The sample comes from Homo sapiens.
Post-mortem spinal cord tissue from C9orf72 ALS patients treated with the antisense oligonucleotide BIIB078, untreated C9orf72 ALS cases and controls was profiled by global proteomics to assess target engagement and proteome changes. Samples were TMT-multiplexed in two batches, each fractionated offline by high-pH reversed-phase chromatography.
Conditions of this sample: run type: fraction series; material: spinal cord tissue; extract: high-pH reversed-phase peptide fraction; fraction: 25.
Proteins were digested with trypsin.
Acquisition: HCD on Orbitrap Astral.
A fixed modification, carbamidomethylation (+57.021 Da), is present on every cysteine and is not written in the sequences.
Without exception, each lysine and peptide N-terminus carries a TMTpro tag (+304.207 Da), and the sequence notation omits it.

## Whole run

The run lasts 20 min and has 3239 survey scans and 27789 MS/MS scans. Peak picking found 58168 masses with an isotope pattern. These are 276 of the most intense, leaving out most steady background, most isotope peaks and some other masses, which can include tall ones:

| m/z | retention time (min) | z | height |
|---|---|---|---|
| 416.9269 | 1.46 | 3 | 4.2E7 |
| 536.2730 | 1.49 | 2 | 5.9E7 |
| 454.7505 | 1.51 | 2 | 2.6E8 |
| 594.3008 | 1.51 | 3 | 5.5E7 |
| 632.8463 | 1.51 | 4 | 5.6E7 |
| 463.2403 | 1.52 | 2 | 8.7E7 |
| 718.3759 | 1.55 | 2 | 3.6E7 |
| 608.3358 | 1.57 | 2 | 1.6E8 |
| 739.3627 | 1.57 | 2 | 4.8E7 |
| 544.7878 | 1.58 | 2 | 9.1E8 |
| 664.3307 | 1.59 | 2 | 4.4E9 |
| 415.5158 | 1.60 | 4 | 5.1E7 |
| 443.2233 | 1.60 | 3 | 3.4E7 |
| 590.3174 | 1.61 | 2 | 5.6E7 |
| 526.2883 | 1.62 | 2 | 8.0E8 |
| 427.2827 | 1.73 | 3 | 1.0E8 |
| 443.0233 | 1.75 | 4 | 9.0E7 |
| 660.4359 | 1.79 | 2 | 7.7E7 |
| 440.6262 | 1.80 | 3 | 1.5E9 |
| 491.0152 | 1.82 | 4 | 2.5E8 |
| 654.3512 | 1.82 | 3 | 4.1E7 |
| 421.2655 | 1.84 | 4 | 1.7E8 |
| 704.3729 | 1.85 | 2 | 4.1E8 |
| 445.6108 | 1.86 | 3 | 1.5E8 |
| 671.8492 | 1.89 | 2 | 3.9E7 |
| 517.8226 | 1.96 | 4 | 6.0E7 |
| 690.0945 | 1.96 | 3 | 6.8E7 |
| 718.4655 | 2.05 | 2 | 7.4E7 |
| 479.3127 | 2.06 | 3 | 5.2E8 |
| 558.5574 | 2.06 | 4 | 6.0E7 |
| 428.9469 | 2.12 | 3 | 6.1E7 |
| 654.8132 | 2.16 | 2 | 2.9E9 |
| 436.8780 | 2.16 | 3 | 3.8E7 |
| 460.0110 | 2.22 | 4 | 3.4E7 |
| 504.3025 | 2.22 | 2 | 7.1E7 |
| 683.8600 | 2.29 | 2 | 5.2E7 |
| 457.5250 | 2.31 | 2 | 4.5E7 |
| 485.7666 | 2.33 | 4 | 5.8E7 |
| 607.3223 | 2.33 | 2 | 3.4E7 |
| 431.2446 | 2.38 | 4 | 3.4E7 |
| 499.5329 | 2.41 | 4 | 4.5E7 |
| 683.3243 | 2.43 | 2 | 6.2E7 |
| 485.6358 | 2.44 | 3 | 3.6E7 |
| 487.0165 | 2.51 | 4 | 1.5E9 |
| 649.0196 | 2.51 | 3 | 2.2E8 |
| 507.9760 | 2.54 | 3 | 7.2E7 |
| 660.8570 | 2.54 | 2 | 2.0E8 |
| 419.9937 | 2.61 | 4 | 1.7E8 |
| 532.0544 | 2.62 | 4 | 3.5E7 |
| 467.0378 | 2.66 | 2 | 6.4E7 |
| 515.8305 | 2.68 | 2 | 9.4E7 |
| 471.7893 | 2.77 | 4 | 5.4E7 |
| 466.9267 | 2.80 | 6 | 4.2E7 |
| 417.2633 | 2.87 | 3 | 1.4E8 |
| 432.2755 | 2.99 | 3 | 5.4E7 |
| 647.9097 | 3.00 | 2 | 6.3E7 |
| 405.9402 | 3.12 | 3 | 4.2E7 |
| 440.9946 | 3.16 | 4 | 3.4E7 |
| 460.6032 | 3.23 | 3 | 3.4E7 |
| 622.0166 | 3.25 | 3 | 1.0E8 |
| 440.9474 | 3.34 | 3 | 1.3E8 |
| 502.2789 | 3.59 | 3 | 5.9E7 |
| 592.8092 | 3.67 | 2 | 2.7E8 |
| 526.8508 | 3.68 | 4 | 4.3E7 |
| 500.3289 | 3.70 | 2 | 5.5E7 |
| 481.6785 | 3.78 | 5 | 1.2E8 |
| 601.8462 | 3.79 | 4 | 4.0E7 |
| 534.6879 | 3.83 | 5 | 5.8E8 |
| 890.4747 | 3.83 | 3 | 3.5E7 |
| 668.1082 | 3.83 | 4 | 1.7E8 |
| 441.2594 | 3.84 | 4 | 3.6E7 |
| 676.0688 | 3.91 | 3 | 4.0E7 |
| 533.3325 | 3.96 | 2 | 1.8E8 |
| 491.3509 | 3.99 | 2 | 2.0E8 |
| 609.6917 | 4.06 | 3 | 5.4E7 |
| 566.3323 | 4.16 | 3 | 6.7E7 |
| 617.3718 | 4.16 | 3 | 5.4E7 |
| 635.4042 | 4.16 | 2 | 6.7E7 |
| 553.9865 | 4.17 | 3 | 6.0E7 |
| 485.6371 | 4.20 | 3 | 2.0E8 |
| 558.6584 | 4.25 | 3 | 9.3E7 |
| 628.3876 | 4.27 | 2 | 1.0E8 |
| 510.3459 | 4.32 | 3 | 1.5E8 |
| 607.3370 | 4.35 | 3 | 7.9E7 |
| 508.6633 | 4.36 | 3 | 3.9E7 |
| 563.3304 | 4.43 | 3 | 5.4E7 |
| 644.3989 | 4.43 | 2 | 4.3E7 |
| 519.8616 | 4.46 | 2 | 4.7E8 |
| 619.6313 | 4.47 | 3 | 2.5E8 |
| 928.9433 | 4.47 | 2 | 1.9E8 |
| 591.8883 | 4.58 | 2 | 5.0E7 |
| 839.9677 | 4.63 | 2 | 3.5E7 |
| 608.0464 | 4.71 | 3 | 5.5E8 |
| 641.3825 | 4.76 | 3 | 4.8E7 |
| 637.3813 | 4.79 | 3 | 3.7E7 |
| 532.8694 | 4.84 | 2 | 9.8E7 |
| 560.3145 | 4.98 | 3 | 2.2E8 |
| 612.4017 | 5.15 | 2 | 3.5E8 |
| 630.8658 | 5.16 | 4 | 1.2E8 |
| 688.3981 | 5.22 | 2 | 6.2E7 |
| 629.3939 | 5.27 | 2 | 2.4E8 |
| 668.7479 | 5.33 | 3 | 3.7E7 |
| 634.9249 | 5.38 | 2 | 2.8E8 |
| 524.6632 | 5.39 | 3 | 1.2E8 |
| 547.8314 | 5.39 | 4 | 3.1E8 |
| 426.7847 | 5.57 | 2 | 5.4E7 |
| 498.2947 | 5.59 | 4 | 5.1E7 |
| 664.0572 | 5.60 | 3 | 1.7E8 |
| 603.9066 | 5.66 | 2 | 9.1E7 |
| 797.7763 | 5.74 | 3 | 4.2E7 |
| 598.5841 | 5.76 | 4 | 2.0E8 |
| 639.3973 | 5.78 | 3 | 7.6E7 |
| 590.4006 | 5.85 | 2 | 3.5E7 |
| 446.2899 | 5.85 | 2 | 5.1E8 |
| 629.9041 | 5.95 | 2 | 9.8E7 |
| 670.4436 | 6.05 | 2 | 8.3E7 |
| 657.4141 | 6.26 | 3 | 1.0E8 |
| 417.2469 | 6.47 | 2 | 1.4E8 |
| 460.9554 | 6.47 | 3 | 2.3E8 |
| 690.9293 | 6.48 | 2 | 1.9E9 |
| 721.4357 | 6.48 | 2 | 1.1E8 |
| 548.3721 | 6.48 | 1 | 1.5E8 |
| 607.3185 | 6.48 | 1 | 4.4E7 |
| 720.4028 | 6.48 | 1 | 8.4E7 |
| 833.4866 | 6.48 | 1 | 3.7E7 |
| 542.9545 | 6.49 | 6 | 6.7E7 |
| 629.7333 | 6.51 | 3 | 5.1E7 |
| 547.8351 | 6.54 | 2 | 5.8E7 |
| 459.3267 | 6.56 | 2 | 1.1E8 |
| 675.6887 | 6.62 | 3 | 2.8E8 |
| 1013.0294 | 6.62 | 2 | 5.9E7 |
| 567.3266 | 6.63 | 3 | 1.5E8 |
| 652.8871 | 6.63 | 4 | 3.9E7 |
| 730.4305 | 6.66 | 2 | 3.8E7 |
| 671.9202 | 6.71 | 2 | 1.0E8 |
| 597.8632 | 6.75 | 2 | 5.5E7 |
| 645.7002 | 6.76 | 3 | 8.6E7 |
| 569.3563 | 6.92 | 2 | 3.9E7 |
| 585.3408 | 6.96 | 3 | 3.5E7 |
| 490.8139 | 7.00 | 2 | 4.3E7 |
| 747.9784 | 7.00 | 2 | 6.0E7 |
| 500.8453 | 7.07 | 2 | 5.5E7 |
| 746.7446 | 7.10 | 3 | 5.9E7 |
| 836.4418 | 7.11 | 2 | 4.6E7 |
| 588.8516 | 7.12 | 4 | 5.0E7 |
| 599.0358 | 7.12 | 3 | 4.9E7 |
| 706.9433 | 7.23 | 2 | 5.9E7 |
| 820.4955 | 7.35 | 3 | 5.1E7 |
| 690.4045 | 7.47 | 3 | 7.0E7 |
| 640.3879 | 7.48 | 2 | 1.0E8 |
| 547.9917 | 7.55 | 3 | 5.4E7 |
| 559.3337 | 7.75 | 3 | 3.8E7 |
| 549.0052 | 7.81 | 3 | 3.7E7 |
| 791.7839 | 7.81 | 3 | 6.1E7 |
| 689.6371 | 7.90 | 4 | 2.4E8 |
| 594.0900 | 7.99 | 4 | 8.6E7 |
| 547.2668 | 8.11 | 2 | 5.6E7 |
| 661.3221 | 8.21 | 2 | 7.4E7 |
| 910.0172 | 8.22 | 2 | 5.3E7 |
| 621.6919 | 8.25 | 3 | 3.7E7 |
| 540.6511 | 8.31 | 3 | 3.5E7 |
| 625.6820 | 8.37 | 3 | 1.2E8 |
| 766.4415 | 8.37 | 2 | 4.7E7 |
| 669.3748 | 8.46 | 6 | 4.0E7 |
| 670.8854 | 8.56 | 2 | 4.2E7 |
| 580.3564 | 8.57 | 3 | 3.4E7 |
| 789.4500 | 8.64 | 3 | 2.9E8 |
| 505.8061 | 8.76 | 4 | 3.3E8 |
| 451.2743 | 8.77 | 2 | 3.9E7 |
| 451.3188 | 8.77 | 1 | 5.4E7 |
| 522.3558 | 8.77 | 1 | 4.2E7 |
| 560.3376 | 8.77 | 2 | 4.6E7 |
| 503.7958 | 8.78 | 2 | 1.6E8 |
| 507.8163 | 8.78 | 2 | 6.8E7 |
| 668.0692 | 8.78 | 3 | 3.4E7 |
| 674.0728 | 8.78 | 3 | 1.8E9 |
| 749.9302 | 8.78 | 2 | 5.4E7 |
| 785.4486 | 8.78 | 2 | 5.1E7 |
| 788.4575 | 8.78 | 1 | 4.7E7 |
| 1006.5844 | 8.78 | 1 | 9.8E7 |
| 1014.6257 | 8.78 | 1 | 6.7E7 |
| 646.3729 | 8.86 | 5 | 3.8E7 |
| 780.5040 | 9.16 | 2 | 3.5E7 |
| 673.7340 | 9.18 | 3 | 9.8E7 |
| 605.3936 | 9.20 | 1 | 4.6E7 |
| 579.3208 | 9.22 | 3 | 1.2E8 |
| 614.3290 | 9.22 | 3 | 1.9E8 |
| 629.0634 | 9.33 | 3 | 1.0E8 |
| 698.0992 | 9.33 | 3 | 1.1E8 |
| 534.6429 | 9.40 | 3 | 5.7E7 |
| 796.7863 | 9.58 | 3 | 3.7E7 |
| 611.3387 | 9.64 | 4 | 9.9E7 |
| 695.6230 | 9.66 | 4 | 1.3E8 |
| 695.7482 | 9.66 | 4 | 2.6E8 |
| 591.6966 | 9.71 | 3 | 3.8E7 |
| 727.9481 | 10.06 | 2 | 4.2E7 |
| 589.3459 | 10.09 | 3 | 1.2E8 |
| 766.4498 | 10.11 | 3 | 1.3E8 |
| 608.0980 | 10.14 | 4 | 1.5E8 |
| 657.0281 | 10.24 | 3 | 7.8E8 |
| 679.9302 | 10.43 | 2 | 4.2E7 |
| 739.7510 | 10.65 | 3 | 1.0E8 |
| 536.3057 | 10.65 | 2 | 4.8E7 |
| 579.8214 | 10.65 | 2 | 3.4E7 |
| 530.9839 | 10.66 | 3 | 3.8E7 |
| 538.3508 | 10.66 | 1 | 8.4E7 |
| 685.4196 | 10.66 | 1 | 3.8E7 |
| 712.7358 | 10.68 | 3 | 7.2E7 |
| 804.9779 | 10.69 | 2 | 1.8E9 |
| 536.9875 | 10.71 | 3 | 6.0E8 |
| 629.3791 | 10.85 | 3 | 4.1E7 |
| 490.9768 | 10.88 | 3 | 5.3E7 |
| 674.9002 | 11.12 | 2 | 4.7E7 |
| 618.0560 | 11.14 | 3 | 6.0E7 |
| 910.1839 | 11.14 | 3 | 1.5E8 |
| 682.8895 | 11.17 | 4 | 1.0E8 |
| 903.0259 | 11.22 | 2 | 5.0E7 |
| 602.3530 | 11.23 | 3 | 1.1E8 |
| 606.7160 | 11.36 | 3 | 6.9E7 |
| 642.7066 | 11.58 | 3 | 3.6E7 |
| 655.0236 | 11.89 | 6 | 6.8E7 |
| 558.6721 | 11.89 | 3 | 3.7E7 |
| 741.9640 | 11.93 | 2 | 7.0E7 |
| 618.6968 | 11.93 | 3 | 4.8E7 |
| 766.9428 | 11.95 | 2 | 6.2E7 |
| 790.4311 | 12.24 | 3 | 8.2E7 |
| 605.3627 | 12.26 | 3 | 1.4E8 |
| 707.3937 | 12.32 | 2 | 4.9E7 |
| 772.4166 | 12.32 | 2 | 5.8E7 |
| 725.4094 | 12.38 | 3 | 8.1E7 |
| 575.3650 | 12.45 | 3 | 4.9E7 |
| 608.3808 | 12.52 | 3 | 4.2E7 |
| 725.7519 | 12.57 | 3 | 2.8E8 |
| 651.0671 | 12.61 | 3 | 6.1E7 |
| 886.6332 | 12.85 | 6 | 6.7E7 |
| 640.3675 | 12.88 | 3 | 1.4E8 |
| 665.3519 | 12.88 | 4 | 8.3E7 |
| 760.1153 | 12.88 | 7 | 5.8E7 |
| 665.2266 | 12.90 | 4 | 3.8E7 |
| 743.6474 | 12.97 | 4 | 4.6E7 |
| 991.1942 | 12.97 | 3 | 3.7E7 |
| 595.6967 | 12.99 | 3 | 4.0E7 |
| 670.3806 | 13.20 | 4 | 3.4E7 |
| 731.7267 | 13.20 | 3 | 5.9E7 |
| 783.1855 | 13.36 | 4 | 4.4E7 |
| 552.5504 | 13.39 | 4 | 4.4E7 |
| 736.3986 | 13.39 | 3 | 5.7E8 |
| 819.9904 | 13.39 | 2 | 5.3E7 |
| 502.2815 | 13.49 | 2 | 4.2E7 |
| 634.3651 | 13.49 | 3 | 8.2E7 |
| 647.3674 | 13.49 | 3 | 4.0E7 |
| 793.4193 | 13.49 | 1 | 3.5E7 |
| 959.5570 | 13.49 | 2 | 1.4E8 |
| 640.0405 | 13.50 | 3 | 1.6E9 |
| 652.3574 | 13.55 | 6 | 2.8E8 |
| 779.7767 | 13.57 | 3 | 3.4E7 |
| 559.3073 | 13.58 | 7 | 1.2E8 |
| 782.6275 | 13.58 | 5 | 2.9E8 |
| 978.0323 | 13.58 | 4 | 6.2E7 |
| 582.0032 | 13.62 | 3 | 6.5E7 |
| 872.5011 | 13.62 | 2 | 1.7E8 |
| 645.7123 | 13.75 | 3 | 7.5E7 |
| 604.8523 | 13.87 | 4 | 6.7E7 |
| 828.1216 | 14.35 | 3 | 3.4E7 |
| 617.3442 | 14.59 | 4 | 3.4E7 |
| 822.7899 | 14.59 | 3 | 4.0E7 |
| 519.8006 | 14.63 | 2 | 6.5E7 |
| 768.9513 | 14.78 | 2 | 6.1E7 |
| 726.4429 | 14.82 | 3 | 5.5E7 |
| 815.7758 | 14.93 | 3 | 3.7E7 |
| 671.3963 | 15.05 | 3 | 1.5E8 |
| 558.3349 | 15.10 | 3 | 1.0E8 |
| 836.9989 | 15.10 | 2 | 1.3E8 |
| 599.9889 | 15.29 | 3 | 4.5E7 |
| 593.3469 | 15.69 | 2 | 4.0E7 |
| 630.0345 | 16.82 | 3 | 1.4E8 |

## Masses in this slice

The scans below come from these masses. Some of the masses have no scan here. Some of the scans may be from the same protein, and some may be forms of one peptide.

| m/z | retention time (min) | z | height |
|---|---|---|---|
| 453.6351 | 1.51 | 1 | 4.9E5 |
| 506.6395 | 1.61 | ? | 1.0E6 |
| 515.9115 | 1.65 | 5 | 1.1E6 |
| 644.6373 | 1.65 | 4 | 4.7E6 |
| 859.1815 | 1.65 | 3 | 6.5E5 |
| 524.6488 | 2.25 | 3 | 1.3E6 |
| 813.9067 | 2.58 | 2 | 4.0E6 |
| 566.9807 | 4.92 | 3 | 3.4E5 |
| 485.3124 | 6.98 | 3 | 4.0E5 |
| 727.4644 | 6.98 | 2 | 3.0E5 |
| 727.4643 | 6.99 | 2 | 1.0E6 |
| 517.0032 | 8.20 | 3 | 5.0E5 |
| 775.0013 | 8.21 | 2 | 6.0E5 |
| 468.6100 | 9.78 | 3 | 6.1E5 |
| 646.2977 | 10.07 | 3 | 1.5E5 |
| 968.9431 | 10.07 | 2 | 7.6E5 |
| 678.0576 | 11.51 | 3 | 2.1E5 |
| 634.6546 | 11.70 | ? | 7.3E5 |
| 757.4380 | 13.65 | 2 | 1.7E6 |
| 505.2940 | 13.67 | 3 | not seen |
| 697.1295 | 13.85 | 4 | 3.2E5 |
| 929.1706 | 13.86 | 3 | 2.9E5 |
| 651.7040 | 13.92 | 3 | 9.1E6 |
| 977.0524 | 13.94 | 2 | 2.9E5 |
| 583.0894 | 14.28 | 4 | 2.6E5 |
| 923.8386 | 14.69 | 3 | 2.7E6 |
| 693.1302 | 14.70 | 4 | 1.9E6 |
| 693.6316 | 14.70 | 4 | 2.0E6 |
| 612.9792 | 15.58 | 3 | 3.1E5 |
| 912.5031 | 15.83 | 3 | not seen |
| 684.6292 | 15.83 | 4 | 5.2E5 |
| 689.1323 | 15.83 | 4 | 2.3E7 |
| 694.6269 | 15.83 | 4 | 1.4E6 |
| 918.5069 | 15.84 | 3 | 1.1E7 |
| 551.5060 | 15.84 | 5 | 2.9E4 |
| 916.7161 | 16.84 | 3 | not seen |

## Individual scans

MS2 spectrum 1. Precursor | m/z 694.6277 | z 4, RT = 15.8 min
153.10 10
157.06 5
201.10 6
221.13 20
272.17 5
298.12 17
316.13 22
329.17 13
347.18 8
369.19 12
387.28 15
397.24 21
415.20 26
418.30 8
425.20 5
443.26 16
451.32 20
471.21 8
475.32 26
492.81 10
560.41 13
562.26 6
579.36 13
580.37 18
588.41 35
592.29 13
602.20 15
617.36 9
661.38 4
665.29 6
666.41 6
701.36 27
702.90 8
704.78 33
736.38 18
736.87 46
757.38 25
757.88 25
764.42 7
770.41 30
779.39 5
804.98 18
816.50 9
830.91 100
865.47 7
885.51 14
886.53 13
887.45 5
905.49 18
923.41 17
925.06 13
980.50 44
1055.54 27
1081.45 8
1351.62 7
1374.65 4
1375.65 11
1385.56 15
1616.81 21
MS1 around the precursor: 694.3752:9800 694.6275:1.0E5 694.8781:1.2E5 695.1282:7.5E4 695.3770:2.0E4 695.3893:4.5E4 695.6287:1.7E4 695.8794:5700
Proposed peptide: LGIPMSVLMGANIASEVADEK and a sodium ion in place of a proton (+21.982 Da), position not fixed by the fragments
Chance of being right: 0.90
Not ruled out: none
From: Glycerol-3-phosphate dehydrogenase [NAD(+)], cytoplasmic (GPD1, P21695)
Fragment assignments: y1 (451.32); y2 (580.37); y10++ (701.36); y11++ (736.87); y13++ (830.91); y14++ (887.45); y16++ (980.50); b1 (418.30); b2 (475.32); b3 (588.41); b5 (816.50); b6-H2O (885.51); a3 (560.41); internal-PMS-H2O (298.12); internal-PMS (316.13); internal-PMSV (415.20)

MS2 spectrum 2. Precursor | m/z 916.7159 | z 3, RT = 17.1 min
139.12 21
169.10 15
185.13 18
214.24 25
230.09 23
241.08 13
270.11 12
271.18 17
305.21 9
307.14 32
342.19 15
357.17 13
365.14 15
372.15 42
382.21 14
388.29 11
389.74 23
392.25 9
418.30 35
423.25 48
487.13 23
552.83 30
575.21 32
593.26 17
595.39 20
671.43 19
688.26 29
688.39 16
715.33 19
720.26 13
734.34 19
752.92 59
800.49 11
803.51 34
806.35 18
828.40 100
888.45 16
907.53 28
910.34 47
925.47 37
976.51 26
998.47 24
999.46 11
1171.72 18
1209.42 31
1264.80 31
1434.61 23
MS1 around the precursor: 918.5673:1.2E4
Proposed peptide: no peptide assigned

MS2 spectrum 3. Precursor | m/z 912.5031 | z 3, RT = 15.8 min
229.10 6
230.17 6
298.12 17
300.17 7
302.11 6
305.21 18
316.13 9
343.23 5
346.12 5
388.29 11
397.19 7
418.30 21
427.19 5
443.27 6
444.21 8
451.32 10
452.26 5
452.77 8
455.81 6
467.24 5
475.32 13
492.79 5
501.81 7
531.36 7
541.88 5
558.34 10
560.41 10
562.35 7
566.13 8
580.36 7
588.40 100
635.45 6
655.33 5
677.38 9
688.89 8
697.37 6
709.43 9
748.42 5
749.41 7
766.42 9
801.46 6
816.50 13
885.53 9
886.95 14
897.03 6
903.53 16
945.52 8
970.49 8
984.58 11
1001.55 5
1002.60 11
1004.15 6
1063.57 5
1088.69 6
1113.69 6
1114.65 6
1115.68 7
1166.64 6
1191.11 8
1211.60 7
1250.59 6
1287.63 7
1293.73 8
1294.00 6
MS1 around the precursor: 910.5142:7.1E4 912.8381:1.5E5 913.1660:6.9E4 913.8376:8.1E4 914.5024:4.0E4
Relative to scan 1, this peptide measures about 39.99 Da lighter. Recurring here: scan 1's b1, b2, b3, b5, y1 and y2.
Proposed peptide: LGIPMSVLMGANIASEVAD[Dehydrated]EK
Chance of being right: 0.65
Not ruled out: LGIPMSVLMGANIAS[Dehydrated]EVADEK (prob. 0.10); LGIPMSVLMGANIASE[Dehydrated]VADEK (prob. 0.05)
The site of the modification is ambiguous.
From: Glycerol-3-phosphate dehydrogenase [NAD(+)], cytoplasmic (GPD1, P21695)
Fragment assignments (top candidate): y1 (451.32); y2 (580.36); y3 (677.38); y4 (748.42); y7 (1063.57); b1 (418.30); b2 (475.32); b3 (588.40); b5 (816.50); b6 (903.53); b7 (1002.60); b8 (1115.68); y2-H2O (562.35); b6-H2O (885.53); b7-H2O (984.58); a3 (560.41); internal-PM (229.10); internal-PMS-H2O (298.12); internal-PMS (316.13); whole tag (305.21)

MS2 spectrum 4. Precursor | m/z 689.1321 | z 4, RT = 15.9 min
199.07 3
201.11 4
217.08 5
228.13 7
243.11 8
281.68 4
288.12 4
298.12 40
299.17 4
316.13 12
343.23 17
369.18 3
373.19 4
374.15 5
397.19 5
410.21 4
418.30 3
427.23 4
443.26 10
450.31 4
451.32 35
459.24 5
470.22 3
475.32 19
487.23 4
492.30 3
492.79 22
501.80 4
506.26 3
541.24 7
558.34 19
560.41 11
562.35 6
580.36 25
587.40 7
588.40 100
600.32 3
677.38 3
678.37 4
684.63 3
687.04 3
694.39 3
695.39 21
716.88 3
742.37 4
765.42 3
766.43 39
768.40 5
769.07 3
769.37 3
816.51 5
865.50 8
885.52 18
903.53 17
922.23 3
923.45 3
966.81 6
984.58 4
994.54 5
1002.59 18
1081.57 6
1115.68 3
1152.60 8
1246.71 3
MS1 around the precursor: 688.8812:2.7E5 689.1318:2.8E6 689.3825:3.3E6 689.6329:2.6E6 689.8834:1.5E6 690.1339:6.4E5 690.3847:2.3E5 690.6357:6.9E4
Relative to scan 1, the neutral mass is about 21.98 Da lighter. Recurring here: scan 1's b1, b2, b3, b5, y1 and y2.
Proposed peptide: LGIPMSVLMGANIASEVADEK
Chance of being right: 0.99
Not ruled out: none
From: Glycerol-3-phosphate dehydrogenase [NAD(+)], cytoplasmic (GPD1, P21695)
Fragment assignments: y1 (451.32); y2 (580.36); y3 (695.39); y4 (766.43); y5 (865.50); y6 (994.54); y7 (1081.57); y8 (1152.60); b1 (418.30); b2 (475.32); b3 (588.40); b5 (816.51); b6 (903.53); b7 (1002.59); b8 (1115.68); b9 (1246.71); y2-H2O (562.35); y2-H2O++ (281.68); y3-H2O (677.38); y3-NH3 (678.37); y11-H2O++ (716.88); b6-H2O (885.52); b7-H2O (984.58); a3 (560.41); precursor-H2O++++ (684.63); internal-SE-H2O (199.07); internal-SE (217.08); internal-NI (228.13); internal-GAN (243.11); internal-ASE (288.12); internal-PMS-H2O (298.12); internal-ANI (299.17); internal-PMS (316.13); internal-LMGA (373.19); internal-MGAN (374.15)

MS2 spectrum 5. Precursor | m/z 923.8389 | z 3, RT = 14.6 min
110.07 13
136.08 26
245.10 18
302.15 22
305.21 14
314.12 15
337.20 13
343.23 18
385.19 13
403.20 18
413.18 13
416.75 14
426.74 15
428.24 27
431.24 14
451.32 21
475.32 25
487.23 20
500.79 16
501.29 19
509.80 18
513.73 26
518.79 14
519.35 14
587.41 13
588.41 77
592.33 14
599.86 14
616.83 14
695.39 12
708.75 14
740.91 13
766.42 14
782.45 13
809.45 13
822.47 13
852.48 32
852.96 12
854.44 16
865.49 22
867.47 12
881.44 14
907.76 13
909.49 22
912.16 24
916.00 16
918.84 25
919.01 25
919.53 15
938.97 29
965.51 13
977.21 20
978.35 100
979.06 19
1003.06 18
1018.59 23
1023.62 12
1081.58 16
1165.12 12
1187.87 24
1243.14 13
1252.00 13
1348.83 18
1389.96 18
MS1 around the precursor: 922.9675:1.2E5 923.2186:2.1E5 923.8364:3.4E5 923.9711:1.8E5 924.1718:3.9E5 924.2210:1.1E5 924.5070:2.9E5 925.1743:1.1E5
Compared with scan 4, the neutral mass is about 16.00 Da heavier. Recurring here: scan 4's b2, b3, y1, y3, y4, y5 and y7. Moved by the same mass: scan 4's b6 to 919.53, b7 to 1018.59.
Proposed peptide: LGIPM[Oxidation]SVLMGANIASEVADEK
Chance of being right: 0.90
Not ruled out: none
From: Glycerol-3-phosphate dehydrogenase [NAD(+)], cytoplasmic (GPD1, P21695)
Fragment assignments: y1 (451.32); y3 (695.39); y4 (766.42); y5 (865.49); y7 (1081.58); b2 (475.32); b3 (588.41); b6 (919.53); b7 (1018.59); whole tag (305.21)

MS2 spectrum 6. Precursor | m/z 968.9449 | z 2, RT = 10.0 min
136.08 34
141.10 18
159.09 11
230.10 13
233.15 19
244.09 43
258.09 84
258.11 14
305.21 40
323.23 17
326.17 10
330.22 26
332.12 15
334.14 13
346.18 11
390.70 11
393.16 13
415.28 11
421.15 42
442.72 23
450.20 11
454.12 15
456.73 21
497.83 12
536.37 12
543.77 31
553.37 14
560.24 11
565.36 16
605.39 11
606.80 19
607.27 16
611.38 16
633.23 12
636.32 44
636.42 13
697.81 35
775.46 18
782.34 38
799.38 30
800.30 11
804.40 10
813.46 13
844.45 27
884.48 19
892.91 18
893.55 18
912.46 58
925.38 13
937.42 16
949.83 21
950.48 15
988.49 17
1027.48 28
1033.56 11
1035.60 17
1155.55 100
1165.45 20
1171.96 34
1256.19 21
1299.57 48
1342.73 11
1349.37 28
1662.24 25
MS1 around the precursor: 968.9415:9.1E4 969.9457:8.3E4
Proposed peptide: TDDYLDQPCYETI
Chance of being right: 0.99
Not ruled out: none
From: Rab GDP dissociation inhibitor beta (GDI2, P50395)
Fragment assignments: y2 (233.15); y6 (782.34); b3 (636.32); b4 (799.38); b5 (912.46); b6 (1027.48); b7 (1155.55); internal-PCY (421.15); Y immonium (136.08); whole tag (305.21)

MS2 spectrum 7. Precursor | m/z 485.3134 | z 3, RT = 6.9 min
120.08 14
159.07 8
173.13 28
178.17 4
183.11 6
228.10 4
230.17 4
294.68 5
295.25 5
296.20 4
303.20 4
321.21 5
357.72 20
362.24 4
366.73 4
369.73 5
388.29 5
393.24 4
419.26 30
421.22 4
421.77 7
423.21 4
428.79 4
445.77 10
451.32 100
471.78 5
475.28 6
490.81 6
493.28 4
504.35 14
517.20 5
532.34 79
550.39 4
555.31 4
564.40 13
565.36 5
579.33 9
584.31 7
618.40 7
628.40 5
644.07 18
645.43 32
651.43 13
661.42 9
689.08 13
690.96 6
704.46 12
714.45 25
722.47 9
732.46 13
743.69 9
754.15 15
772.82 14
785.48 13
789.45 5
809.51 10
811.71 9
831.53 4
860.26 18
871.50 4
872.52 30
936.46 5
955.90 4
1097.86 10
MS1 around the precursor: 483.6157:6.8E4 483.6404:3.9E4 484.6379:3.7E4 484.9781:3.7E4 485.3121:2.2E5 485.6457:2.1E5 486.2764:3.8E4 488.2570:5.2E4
Proposed peptide: GGLISASIK
Chance of being right: 0.99
Not ruled out: none
From: Calpain-5 (CAPN5, O15484)
Fragment assignments: y1 (451.32); y2 (564.40); y3 (651.43); y4 (722.47); y5 (809.51); b1 (362.24); b2 (419.26); b3 (532.34); b4 (645.43); b5 (732.46); y4-H2O (704.46); b5-H2O (714.45); b6-H2O (785.48); b7-H2O (872.52); a3 (504.35); internal-SA (159.07)

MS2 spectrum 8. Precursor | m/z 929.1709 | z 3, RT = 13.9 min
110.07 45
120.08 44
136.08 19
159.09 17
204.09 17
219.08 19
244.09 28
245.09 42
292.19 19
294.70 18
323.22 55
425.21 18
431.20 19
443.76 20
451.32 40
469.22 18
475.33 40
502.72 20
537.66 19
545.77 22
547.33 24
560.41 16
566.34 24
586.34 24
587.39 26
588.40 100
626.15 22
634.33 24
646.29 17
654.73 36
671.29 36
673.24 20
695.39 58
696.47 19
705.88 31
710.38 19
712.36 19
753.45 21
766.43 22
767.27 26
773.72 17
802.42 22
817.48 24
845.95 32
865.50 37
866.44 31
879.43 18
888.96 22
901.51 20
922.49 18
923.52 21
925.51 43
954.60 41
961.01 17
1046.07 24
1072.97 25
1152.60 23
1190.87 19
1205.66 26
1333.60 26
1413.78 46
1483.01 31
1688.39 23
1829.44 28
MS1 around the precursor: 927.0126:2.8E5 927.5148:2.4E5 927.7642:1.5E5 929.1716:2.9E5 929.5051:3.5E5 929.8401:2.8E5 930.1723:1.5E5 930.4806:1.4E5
Relative to scan 5, this peptide measures about 16.00 Da heavier. Shared peaks include that scan's b2, b3, y1, y3, y4 and y5.
Proposed peptide: LGIPM[Oxidation]SVLM[Oxidation]GANIASEVADEK
Chance of being right: 0.90
Not ruled out: none
From: Glycerol-3-phosphate dehydrogenase [NAD(+)], cytoplasmic (GPD1, P21695)
Fragment assignments: y1 (451.32); y3 (695.39); y4 (766.43); y5 (865.50); y8 (1152.60); b2 (475.33); b3 (588.40); b6-H2O (901.51); b7-CH4SO (954.60); a3 (560.41); internal-PM[Oxidation]SV (431.20)

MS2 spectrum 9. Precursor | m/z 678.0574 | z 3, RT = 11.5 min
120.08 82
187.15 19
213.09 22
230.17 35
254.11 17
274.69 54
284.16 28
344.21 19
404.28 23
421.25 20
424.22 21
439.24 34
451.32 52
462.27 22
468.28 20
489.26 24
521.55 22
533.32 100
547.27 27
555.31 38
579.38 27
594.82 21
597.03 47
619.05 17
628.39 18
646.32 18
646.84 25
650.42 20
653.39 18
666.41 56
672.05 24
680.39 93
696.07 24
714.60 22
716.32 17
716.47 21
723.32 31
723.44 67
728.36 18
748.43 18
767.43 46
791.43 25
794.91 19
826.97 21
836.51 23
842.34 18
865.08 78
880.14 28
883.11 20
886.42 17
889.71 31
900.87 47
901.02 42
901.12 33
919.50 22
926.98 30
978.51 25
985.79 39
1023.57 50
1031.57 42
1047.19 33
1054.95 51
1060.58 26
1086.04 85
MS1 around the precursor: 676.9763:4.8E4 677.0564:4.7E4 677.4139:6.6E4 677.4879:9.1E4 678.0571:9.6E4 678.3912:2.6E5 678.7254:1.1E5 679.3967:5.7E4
Proposed peptide: N[Deamidated]LFSQTLSLGSQK
Chance of being right: 0.95
Not ruled out: none
From: NAD-dependent protein deacetylase sirtuin-2 (SIRT2, Q8IXJ6)
Fragment assignments: y1 (451.32); y2 (579.38); y3 (666.41); y4 (723.44); y5 (836.51); y6++ (462.27); b2 (533.32); b3 (680.39); b4 (767.43); b6-H2O (978.51); precursor-H2O+++ (672.05); F immonium (120.08)

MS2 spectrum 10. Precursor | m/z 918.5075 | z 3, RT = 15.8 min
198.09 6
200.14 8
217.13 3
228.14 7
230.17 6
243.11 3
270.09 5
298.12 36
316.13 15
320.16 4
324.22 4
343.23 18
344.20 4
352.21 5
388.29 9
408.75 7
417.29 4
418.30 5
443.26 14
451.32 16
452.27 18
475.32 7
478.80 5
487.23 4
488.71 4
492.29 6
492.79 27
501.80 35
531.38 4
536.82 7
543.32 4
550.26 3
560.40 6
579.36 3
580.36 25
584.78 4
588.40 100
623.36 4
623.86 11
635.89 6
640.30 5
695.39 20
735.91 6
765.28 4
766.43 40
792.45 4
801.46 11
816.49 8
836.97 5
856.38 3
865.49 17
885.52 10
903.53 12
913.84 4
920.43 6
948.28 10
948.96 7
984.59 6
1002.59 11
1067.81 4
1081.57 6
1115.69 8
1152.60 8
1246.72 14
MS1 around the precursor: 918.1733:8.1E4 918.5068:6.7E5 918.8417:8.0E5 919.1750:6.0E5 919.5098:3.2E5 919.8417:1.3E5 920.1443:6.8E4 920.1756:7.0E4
Same neutral mass as scan 4, at another charge and at about the same time. The peaks in common include scan 4's b9, y1, y2, y3, y4, y5, y7 and y8.
Proposed peptide: LGIPMSVLMGANIASEVADEK
Chance of being right: 0.99
Not ruled out: none
From: Glycerol-3-phosphate dehydrogenase [NAD(+)], cytoplasmic (GPD1, P21695)
Fragment assignments: y1 (451.32); y2 (580.36); y3 (695.39); y4 (766.43); y5 (865.49); y7 (1081.57); y8 (1152.60); b1 (418.30); b2 (475.32); b3 (588.40); b5 (816.49); b6 (903.53); b7 (1002.59); b8 (1115.69); b9 (1246.72); b6-H2O (885.52); b7-H2O (984.59); a3 (560.40); internal-NI-CO (200.14); internal-NI (228.14); internal-GAN (243.11); internal-PMS-H2O (298.12); internal-PMS (316.13); internal-VLM (344.20)

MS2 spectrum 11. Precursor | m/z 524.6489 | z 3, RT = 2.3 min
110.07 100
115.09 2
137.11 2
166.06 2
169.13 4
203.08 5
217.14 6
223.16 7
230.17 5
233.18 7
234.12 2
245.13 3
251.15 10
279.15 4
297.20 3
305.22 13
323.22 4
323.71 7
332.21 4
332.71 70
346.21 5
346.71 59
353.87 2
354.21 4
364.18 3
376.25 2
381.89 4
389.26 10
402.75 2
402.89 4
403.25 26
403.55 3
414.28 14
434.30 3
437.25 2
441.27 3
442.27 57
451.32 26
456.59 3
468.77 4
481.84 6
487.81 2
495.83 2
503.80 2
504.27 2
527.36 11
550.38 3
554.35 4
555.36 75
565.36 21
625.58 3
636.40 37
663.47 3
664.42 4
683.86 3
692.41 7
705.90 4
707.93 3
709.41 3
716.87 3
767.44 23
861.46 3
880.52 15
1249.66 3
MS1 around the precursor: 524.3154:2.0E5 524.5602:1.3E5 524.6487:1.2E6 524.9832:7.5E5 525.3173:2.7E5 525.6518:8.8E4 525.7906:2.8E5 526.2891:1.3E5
Proposed peptide: HLHLMANK
Chance of being right: 0.99
Not ruled out: none
From: Threonine synthase-like 1 (THNSL1, Q8IYQ7)
Fragment assignments: y1 (451.32); y2 (565.36); y3 (636.40); y4 (767.44); y5 (880.52); b1 (442.27); b2 (555.36); b3 (692.41); b3++ (346.71); b4++ (403.25); b5++ (468.77); a1 (414.28); a2 (527.36); a3 (664.42); internal-MA (203.08); internal-LM-CO (217.14); internal-LH-CO (223.16); internal-LM (245.13); internal-LH (251.15); H immonium (110.07); whole tag (305.22)

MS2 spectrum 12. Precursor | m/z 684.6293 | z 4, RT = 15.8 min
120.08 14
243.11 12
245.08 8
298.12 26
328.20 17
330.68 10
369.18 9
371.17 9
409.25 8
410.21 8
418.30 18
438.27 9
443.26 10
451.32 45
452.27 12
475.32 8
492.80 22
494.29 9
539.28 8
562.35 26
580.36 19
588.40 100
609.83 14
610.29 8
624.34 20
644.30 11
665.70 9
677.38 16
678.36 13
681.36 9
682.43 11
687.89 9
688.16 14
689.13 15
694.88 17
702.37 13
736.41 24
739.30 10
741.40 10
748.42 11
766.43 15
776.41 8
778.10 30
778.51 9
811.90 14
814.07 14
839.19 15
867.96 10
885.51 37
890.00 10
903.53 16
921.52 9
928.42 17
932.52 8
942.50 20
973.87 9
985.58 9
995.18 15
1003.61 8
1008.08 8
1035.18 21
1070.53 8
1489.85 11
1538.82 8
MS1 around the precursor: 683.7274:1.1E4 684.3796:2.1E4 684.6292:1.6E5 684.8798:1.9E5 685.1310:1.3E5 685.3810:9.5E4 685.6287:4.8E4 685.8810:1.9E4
Proposed peptide: none found

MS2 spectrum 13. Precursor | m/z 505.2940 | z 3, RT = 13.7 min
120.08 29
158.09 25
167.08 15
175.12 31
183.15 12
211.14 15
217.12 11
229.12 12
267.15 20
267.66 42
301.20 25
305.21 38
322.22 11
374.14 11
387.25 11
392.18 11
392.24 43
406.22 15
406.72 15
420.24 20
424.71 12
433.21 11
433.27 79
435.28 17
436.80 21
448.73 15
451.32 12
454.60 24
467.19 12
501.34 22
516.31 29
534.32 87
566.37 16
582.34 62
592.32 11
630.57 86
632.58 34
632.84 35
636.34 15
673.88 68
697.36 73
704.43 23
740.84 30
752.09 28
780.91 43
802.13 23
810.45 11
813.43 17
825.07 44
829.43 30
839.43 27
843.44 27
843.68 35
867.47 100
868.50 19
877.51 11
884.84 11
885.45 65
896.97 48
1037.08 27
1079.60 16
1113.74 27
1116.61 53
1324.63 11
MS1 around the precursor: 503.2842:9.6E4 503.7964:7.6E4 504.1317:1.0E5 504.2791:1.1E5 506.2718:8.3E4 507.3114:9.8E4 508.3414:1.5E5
Proposed peptide: QTIGLDFFLR
Chance of being right: 0.99
Not ruled out: none
From: Ras-related protein Rab-28 (RAB28, P51157)
Fragment assignments: y1 (175.12); y3 (435.28); y4 (582.34); y5 (697.36); y6 (810.45); y7 (867.47); b1 (433.27); b2 (534.32); b4 (704.43); b7 (1079.60); y1-NH3 (158.09); b2-H2O (516.31); internal-GLDF (433.21); F immonium (120.08); whole tag (305.21)

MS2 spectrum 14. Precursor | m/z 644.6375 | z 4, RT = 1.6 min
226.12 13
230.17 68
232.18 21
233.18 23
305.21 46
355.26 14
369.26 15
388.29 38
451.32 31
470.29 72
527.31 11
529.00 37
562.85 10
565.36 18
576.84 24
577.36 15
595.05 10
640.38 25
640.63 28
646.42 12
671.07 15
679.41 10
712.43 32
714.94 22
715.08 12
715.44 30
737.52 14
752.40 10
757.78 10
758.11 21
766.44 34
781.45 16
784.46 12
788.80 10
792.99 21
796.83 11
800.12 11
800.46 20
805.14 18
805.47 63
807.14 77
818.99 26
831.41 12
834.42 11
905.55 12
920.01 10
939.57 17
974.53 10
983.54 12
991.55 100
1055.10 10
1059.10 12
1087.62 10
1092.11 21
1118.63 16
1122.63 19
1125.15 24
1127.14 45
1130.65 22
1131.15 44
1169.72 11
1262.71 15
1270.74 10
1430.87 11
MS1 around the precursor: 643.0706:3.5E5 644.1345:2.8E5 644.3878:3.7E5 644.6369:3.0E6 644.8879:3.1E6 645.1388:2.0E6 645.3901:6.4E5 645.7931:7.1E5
Proposed peptide: KSDGGVKPQSNNK
Chance of being right: 0.99
Not ruled out: none
From: Isoform 9 of Calcium/calmodulin-dependent protein kinase type II subunit gamma (CAMK2G, Q13555-9)
Fragment assignments: y1 (451.32); y2 (565.36); y3 (679.41); y4 (766.44); y6 (991.55); y7++ (712.43); y10++ (818.99); y12++ (920.01); b1 (737.52); b1++ (369.26); b3 (939.57); b3++ (470.29); b5++ (527.31); b6++ (576.84); b7++ (792.99); b7+++ (529.00); b9++ (905.55); b11+++ (671.07); y6-NH3 (974.53); precursor-NH3++++ (640.38); internal-GGVK (646.42); whole tag (305.21); precursor-NH3++++ M+1 (640.63)

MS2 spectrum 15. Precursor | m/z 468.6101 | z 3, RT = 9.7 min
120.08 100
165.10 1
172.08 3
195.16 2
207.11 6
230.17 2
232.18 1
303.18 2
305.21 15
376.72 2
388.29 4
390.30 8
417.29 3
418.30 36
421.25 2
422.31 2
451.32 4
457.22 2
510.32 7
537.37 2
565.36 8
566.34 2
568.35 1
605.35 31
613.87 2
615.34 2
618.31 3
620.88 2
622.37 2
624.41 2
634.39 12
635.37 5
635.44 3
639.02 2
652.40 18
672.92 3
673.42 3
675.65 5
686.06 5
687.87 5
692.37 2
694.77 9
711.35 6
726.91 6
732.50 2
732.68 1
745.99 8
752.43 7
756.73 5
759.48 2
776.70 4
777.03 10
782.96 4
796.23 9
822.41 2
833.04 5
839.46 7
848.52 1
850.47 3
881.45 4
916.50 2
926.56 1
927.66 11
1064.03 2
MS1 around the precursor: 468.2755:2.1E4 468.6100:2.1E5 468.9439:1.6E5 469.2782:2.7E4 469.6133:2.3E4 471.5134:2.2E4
Proposed peptide: IFSFD[Dehydrated]GK
Chance of being right: 0.90
Not ruled out: none
From: Collagen alpha-1(XVIII) chain (COL18A1, P39060)
Fragment assignments: y1 (451.32); y3 (605.35); y3++ (303.18); y4 (752.43); y4++ (376.72); y5 (839.46); b1 (418.30); b2 (565.36); b3 (652.40); b3-H2O (634.39); a1 (390.30); a2 (537.37); a3 (624.41); F immonium (120.08); whole tag (305.21)

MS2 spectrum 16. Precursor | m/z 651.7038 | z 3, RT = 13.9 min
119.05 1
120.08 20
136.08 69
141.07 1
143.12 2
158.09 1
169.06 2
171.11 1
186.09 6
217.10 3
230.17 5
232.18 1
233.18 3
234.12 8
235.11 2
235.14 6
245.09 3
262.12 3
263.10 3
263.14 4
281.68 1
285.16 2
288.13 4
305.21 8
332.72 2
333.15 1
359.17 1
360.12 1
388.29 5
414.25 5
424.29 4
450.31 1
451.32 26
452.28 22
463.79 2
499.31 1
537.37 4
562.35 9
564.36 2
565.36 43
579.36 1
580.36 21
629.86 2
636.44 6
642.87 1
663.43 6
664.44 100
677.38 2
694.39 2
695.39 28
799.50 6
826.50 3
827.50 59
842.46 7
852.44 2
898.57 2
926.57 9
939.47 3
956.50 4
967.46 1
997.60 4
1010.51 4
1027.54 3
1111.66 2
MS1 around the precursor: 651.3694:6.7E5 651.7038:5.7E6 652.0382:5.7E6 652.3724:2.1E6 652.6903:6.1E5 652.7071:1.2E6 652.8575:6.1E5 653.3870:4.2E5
Proposed peptide: FLVYVANFDEK
Chance of being right: 0.99
Not ruled out: none
From: Rab GDP dissociation inhibitor beta (GDI2, P50395)
Fragment assignments: y1 (451.32); y2 (580.36); y3 (695.39); y4 (842.46); y5 (956.50); y6 (1027.54); b1 (452.28); b2 (565.36); b3 (664.44); b4 (827.50); b5 (926.57); b6 (997.60); b7 (1111.66); y2-H2O (562.35); y2-H2O++ (281.68); y3-H2O (677.38); y5-NH3 (939.47); y6-NH3 (1010.51); a1 (424.29); a2 (537.37); a3 (636.44); a4 (799.50); a5 (898.57); internal-VA-CO (143.12); internal-AN-CO (158.09); internal-VA (171.11); internal-AN (186.09); internal-NF-CO (234.12); internal-FD-CO (235.11); internal-VY-CO (235.14); internal-NF (262.12); internal-FD (263.10); internal-VY (263.14); internal-VAN (285.16); internal-ANF (333.15); F immonium (120.08); Y immonium (136.08); whole tag (305.21)

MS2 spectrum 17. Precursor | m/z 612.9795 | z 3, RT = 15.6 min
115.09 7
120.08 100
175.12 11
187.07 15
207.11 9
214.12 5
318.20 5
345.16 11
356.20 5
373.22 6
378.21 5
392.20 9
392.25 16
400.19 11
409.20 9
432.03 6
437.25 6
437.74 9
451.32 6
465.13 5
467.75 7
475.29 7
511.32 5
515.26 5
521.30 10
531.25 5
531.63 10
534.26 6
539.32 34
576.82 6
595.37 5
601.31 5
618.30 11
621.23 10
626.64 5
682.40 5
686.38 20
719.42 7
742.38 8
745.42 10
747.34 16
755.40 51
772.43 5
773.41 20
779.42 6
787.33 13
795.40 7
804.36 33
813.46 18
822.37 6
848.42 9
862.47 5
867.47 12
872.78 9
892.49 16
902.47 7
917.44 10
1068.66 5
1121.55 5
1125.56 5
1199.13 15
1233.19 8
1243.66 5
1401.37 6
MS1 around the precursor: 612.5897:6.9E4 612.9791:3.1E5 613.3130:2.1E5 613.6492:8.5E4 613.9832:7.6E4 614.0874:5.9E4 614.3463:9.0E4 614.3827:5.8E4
Proposed peptide: SFFSFLGEAFD[Dehydrated]GAR
Chance of being right: 0.85
Not ruled out: none
From: Serum amyloid A-1 protein (SAA1, P0DJI8) (or a close relative)
Fragment assignments: y1 (175.12); y4 (400.19); y6 (618.30); y7 (747.34); y8 (804.36); y9 (917.44); b1 (392.25); b2 (539.32); b3 (686.38); b4 (773.41); y8-NH3 (787.33); b2-H2O (521.30); b4-H2O (755.40); b5-H2O (902.47); a2 (511.32); internal-GE (187.07); F immonium (120.08)

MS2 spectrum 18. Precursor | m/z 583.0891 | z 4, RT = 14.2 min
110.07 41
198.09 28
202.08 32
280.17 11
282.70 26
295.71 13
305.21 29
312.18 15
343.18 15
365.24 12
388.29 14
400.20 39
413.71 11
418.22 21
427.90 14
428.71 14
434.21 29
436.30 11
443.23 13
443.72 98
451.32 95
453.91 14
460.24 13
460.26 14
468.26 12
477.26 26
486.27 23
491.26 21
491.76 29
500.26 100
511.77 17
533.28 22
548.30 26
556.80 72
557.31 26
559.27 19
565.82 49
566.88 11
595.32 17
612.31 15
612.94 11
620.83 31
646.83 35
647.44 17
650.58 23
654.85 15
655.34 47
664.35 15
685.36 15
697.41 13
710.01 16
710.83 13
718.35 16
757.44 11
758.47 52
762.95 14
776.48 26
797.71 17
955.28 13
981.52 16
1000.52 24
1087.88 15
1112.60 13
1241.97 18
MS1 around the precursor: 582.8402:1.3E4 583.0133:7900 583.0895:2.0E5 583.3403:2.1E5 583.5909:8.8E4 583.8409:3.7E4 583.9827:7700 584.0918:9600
Proposed peptide: NEHNSILQSLLET[Dehydrated]LK
Chance of being right: 0.85
Not ruled out: none
From: Kinesin light chain 1 (KLC1, Q07866)
Fragment assignments: y1 (451.32); y2++ (282.70); y3 (647.44); y4 (776.48); b2 (548.30); b3 (685.36); b3++ (343.18); b4++ (400.20); b5++ (443.72); b6++ (500.26); b7 (1112.60); b7++ (556.80); b8++ (620.83); b9++ (664.35); y4-H2O (758.47); b6-H2O (981.52); b6-H2O++ (491.26); b6-NH3++ (491.76); b8-NH3++ (612.31); b9-H2O++ (655.34); internal-NS (202.08); H immonium (110.07); whole tag (305.21)

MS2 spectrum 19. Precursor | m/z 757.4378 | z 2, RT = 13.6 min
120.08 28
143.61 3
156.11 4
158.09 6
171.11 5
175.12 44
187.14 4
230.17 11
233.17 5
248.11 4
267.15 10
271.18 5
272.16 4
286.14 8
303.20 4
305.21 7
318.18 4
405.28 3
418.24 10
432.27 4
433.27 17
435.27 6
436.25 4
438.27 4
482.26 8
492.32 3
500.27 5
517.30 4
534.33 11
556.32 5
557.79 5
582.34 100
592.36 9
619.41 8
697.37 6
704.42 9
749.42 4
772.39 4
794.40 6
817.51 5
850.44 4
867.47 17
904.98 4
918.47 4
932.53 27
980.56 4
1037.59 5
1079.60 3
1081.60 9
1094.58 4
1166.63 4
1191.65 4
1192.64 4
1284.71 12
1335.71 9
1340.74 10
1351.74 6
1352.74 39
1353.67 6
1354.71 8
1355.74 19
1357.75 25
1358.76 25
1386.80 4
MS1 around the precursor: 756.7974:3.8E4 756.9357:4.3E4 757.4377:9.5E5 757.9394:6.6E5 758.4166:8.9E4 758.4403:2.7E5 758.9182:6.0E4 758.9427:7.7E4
The same neutral mass as scan 13, in a different charge state and at about the same time. Recurring here: that scan's b2, b4, b7, y1, y3, y4, y5 and y7.
Proposed peptide: QTIGLDFFLR
Chance of being right: 0.99
Not ruled out: none
From: Ras-related protein Rab-28 (RAB28, P51157)
Fragment assignments: y1 (175.12); y3 (435.27); y4 (582.34); y5 (697.37); y7 (867.47); y8 (980.56); y9 (1081.60); b1 (433.27); b2 (534.33); b4 (704.42); b5 (817.51); b6 (932.53); b7 (1079.60); y1-NH3 (158.09); y2-NH3 (271.18); y3-NH3 (418.24); y7-NH3 (850.44); b2-NH3 (517.30); a1 (405.28); a3 (619.41); internal-IG (171.11); internal-TIG (272.16); internal-GLD (286.14); F immonium (120.08); whole tag (305.21)

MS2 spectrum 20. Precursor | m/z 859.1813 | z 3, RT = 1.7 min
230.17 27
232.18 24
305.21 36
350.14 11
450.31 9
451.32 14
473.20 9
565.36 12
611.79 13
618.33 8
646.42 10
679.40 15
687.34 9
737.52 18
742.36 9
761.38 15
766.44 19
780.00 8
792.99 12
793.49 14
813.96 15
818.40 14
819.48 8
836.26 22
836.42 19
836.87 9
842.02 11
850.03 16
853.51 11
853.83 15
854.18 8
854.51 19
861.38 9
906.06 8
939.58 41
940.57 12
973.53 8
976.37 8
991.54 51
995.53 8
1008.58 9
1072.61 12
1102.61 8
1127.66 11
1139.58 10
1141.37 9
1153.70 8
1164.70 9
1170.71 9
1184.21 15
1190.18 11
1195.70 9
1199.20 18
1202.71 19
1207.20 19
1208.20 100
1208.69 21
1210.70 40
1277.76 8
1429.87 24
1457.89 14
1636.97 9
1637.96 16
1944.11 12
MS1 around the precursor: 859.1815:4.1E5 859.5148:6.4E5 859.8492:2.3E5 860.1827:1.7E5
The same neutral mass as scan 14, in a different charge state and at about the same time. Recurring here: scan 14's b1, b3, b7++, y1, y2, y3, y4 and y6.
Proposed peptide: KSDGGVKPQSNNK
Chance of being right: 0.99
Not ruled out: none
From: Isoform 9 of Calcium/calmodulin-dependent protein kinase type II subunit gamma (CAMK2G, Q13555-9)
Fragment assignments: y1 (451.32); y2 (565.36); y3 (679.40); y4 (766.44); y6 (991.54); y10 (1636.97); b1 (737.52); b3 (939.58); b7++ (792.99); y6-H2O (973.53); b10-NH3++ (940.57); precursor-NH3+++ (853.51); internal-GGVK (646.42); whole tag (305.21); b7++ M+1 (793.49)

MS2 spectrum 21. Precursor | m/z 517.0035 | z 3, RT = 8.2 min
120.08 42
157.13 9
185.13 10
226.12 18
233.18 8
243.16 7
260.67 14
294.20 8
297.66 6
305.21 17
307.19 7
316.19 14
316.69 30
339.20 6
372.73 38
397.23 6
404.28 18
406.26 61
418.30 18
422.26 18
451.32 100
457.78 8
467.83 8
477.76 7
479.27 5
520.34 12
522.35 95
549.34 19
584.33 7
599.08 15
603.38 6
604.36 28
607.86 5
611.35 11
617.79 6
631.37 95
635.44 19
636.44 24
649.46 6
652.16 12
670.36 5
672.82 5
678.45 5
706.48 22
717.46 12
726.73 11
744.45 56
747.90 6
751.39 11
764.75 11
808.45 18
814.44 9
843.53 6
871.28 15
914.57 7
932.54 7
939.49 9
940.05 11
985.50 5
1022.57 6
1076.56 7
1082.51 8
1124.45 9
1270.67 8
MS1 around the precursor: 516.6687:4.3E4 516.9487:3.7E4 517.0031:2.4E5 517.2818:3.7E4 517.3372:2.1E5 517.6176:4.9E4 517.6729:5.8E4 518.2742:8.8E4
Proposed peptide: TPQIVALAK
Chance of being right: 0.99
Not ruled out: none
From: Phosphatidylinositol-3,5-bisphosphate 3-phosphatase MTMR3 (MTMR3, Q13615) (or a close relative)
Fragment assignments: y1 (451.32); y2 (522.35); y3 (635.44); y4 (706.48); b1 (406.26); b3 (631.37); b4 (744.45); b5 (843.53); b6 (914.57); a3 (603.38); internal-AL-CO (157.13); internal-AL (185.13); internal-PQ (226.12); internal-PQI (339.20); whole tag (305.21)

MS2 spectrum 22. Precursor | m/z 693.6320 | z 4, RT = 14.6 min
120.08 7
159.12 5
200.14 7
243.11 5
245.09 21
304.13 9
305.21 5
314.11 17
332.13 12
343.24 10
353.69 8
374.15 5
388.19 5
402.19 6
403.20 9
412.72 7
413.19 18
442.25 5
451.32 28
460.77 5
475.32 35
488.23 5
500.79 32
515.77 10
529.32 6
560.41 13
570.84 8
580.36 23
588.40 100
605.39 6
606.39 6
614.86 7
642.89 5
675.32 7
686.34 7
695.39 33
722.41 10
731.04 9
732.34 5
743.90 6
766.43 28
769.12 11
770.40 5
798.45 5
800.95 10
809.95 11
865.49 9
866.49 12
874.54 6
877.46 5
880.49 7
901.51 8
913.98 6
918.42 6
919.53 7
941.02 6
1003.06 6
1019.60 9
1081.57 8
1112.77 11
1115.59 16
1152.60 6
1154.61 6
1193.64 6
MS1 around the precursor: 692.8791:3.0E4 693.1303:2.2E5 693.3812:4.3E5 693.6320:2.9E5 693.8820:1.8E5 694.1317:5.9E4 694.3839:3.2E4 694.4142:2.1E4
Proposed peptide: LGIPM[Oxidation]SVLMGANIASEVADEK isolated at M+2
Chance of being right: 0.90
Not ruled out: LGIP[Oxidation]MSVLMGANIASEVADEK isolated at M+2 (prob. 0.05)
The site of the modification is ambiguous.
From: Glycerol-3-phosphate dehydrogenase [NAD(+)], cytoplasmic (GPD1, P21695)
Fragment assignments (top candidate): y1 (451.32); y2 (580.36); y3 (695.39); y4 (766.43); y5 (865.49); y7 (1081.57); y8 (1152.60); b2 (475.32); b3 (588.40); b6 (919.53); b6-H2O (901.51); a3 (560.41); internal-GAN (243.11); internal-PM[Oxidation] (245.09); internal-PM[Oxidation]S-H2O (314.11); internal-PM[Oxidation]S (332.13); internal-MGAN (374.15); internal-PM[Oxidation]SVLM (675.32); whole tag (305.21); y5 M+1 (866.49)

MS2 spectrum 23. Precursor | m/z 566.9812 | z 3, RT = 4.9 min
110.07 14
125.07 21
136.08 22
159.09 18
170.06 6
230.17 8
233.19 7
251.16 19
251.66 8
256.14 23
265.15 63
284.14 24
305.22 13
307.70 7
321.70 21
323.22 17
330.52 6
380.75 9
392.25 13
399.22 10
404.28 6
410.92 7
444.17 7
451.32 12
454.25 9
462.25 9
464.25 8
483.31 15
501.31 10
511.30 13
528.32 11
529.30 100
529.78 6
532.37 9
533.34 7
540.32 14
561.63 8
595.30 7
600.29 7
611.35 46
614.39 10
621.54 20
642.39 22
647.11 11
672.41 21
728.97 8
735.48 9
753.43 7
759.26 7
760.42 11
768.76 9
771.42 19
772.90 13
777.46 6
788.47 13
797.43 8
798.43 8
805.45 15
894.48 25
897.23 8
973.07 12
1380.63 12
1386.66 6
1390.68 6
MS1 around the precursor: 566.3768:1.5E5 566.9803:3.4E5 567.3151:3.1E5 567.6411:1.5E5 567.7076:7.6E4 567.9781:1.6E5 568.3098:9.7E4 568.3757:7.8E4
Proposed peptide: SHIYPWCK
Chance of being right: 0.99
Not ruled out: none
From: P2X purinoceptor 7 (P2RX7, Q99572)
Fragment assignments: y1 (451.32); y2 (611.35); y3 (797.43); y3++ (399.22); y4 (894.48); b1 (392.25); b2 (529.30); b2++ (265.15); b3 (642.39); b3++ (321.70); b4 (805.45); b2-H2O (511.30); a2 (501.31); a3 (614.39); internal-PW-CO (256.14); internal-PW (284.14); internal-PWC (444.17); H immonium (110.07); Y immonium (136.08); W immonium (159.09)

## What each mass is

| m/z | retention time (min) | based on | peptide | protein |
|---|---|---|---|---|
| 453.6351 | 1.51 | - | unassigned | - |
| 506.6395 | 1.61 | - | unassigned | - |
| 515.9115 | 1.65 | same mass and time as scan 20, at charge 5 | KSDGGVKPQSNNK | CAMK2G |
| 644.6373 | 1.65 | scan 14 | KSDGGVKPQSNNK | CAMK2G |
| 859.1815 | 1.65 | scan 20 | KSDGGVKPQSNNK | CAMK2G |
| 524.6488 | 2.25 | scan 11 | HLHLMANK | THNSL1 |
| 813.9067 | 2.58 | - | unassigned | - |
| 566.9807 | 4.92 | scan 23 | SHIYPWCK | P2RX7 |
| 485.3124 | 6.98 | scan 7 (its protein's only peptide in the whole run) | GGLISASIK | CAPN5 (rests on one peptide) |
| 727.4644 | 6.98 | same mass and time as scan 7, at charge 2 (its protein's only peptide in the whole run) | GGLISASIK | CAPN5 (rests on one peptide) |
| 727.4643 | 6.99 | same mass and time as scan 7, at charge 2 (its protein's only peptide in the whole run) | GGLISASIK | CAPN5 (rests on one peptide) |
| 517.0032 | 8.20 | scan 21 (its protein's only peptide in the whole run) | TPQIVALAK | MTMR3 (or a close relative) (rests on one peptide) |
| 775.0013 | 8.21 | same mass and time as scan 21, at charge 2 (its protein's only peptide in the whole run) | TPQIVALAK | MTMR3 (or a close relative) (rests on one peptide) |
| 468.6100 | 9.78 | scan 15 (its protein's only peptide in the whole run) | IFSFD[Dehydrated]GK | COL18A1 (rests on one peptide) |
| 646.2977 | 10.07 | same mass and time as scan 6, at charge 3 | TDDYLDQPCYETI | GDI2 |
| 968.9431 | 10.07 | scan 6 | TDDYLDQPCYETI | GDI2 |
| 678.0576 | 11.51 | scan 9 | N[Deamidated]LFSQTLSLGSQK | SIRT2 |
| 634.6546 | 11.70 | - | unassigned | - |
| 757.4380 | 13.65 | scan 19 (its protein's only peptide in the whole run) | QTIGLDFFLR | RAB28 (rests on one peptide) |
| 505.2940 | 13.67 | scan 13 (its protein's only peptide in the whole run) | QTIGLDFFLR | RAB28 (rests on one peptide) |
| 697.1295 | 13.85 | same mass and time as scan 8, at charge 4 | LGIPM[Oxidation]SVLM[Oxidation]GANIASEVADEK | GPD1 |
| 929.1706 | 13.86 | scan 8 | LGIPM[Oxidation]SVLM[Oxidation]GANIASEVADEK | GPD1 |
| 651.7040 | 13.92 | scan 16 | FLVYVANFDEK | GDI2 |
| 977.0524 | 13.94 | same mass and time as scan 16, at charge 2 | FLVYVANFDEK | GDI2 |
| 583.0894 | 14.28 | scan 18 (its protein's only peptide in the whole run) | NEHNSILQSLLET[Dehydrated]LK | KLC1 (rests on one peptide) |
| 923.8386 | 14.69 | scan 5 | LGIPM[Oxidation]SVLMGANIASEVADEK | GPD1 |
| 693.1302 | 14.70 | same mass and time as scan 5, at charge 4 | LGIPM[Oxidation]SVLMGANIASEVADEK | GPD1 |
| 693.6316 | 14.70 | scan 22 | LGIPM[Oxidation]SVLMGANIASEVADEK isolated at M+2 (site uncertain) | GPD1 |
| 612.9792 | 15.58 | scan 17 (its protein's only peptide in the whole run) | SFFSFLGEAFD[Dehydrated]GAR | SAA1 (or a close relative) (rests on one peptide) |
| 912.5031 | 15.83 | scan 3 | LGIPMSVLMGANIASEVAD[Dehydrated]EK (site uncertain) | GPD1 |
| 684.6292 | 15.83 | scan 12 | unassigned | - |
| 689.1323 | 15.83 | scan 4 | LGIPMSVLMGANIASEVADEK | GPD1 |
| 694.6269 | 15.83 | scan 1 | LGIPMSVLMGANIASEVADEK, carrying a sodium ion in place of a proton (+21.982 Da) at an undetermined site | GPD1 |
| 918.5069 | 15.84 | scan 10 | LGIPMSVLMGANIASEVADEK | GPD1 |
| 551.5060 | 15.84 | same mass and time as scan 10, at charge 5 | LGIPMSVLMGANIASEVADEK | GPD1 |
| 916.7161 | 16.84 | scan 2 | unassigned | - |

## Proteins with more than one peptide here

- Scans 6 and 16: 2 peptides of Rab GDP dissociation inhibitor beta (GDI2, P50395). These scans cover residues 143-153 and 194-206 of its 445 residues.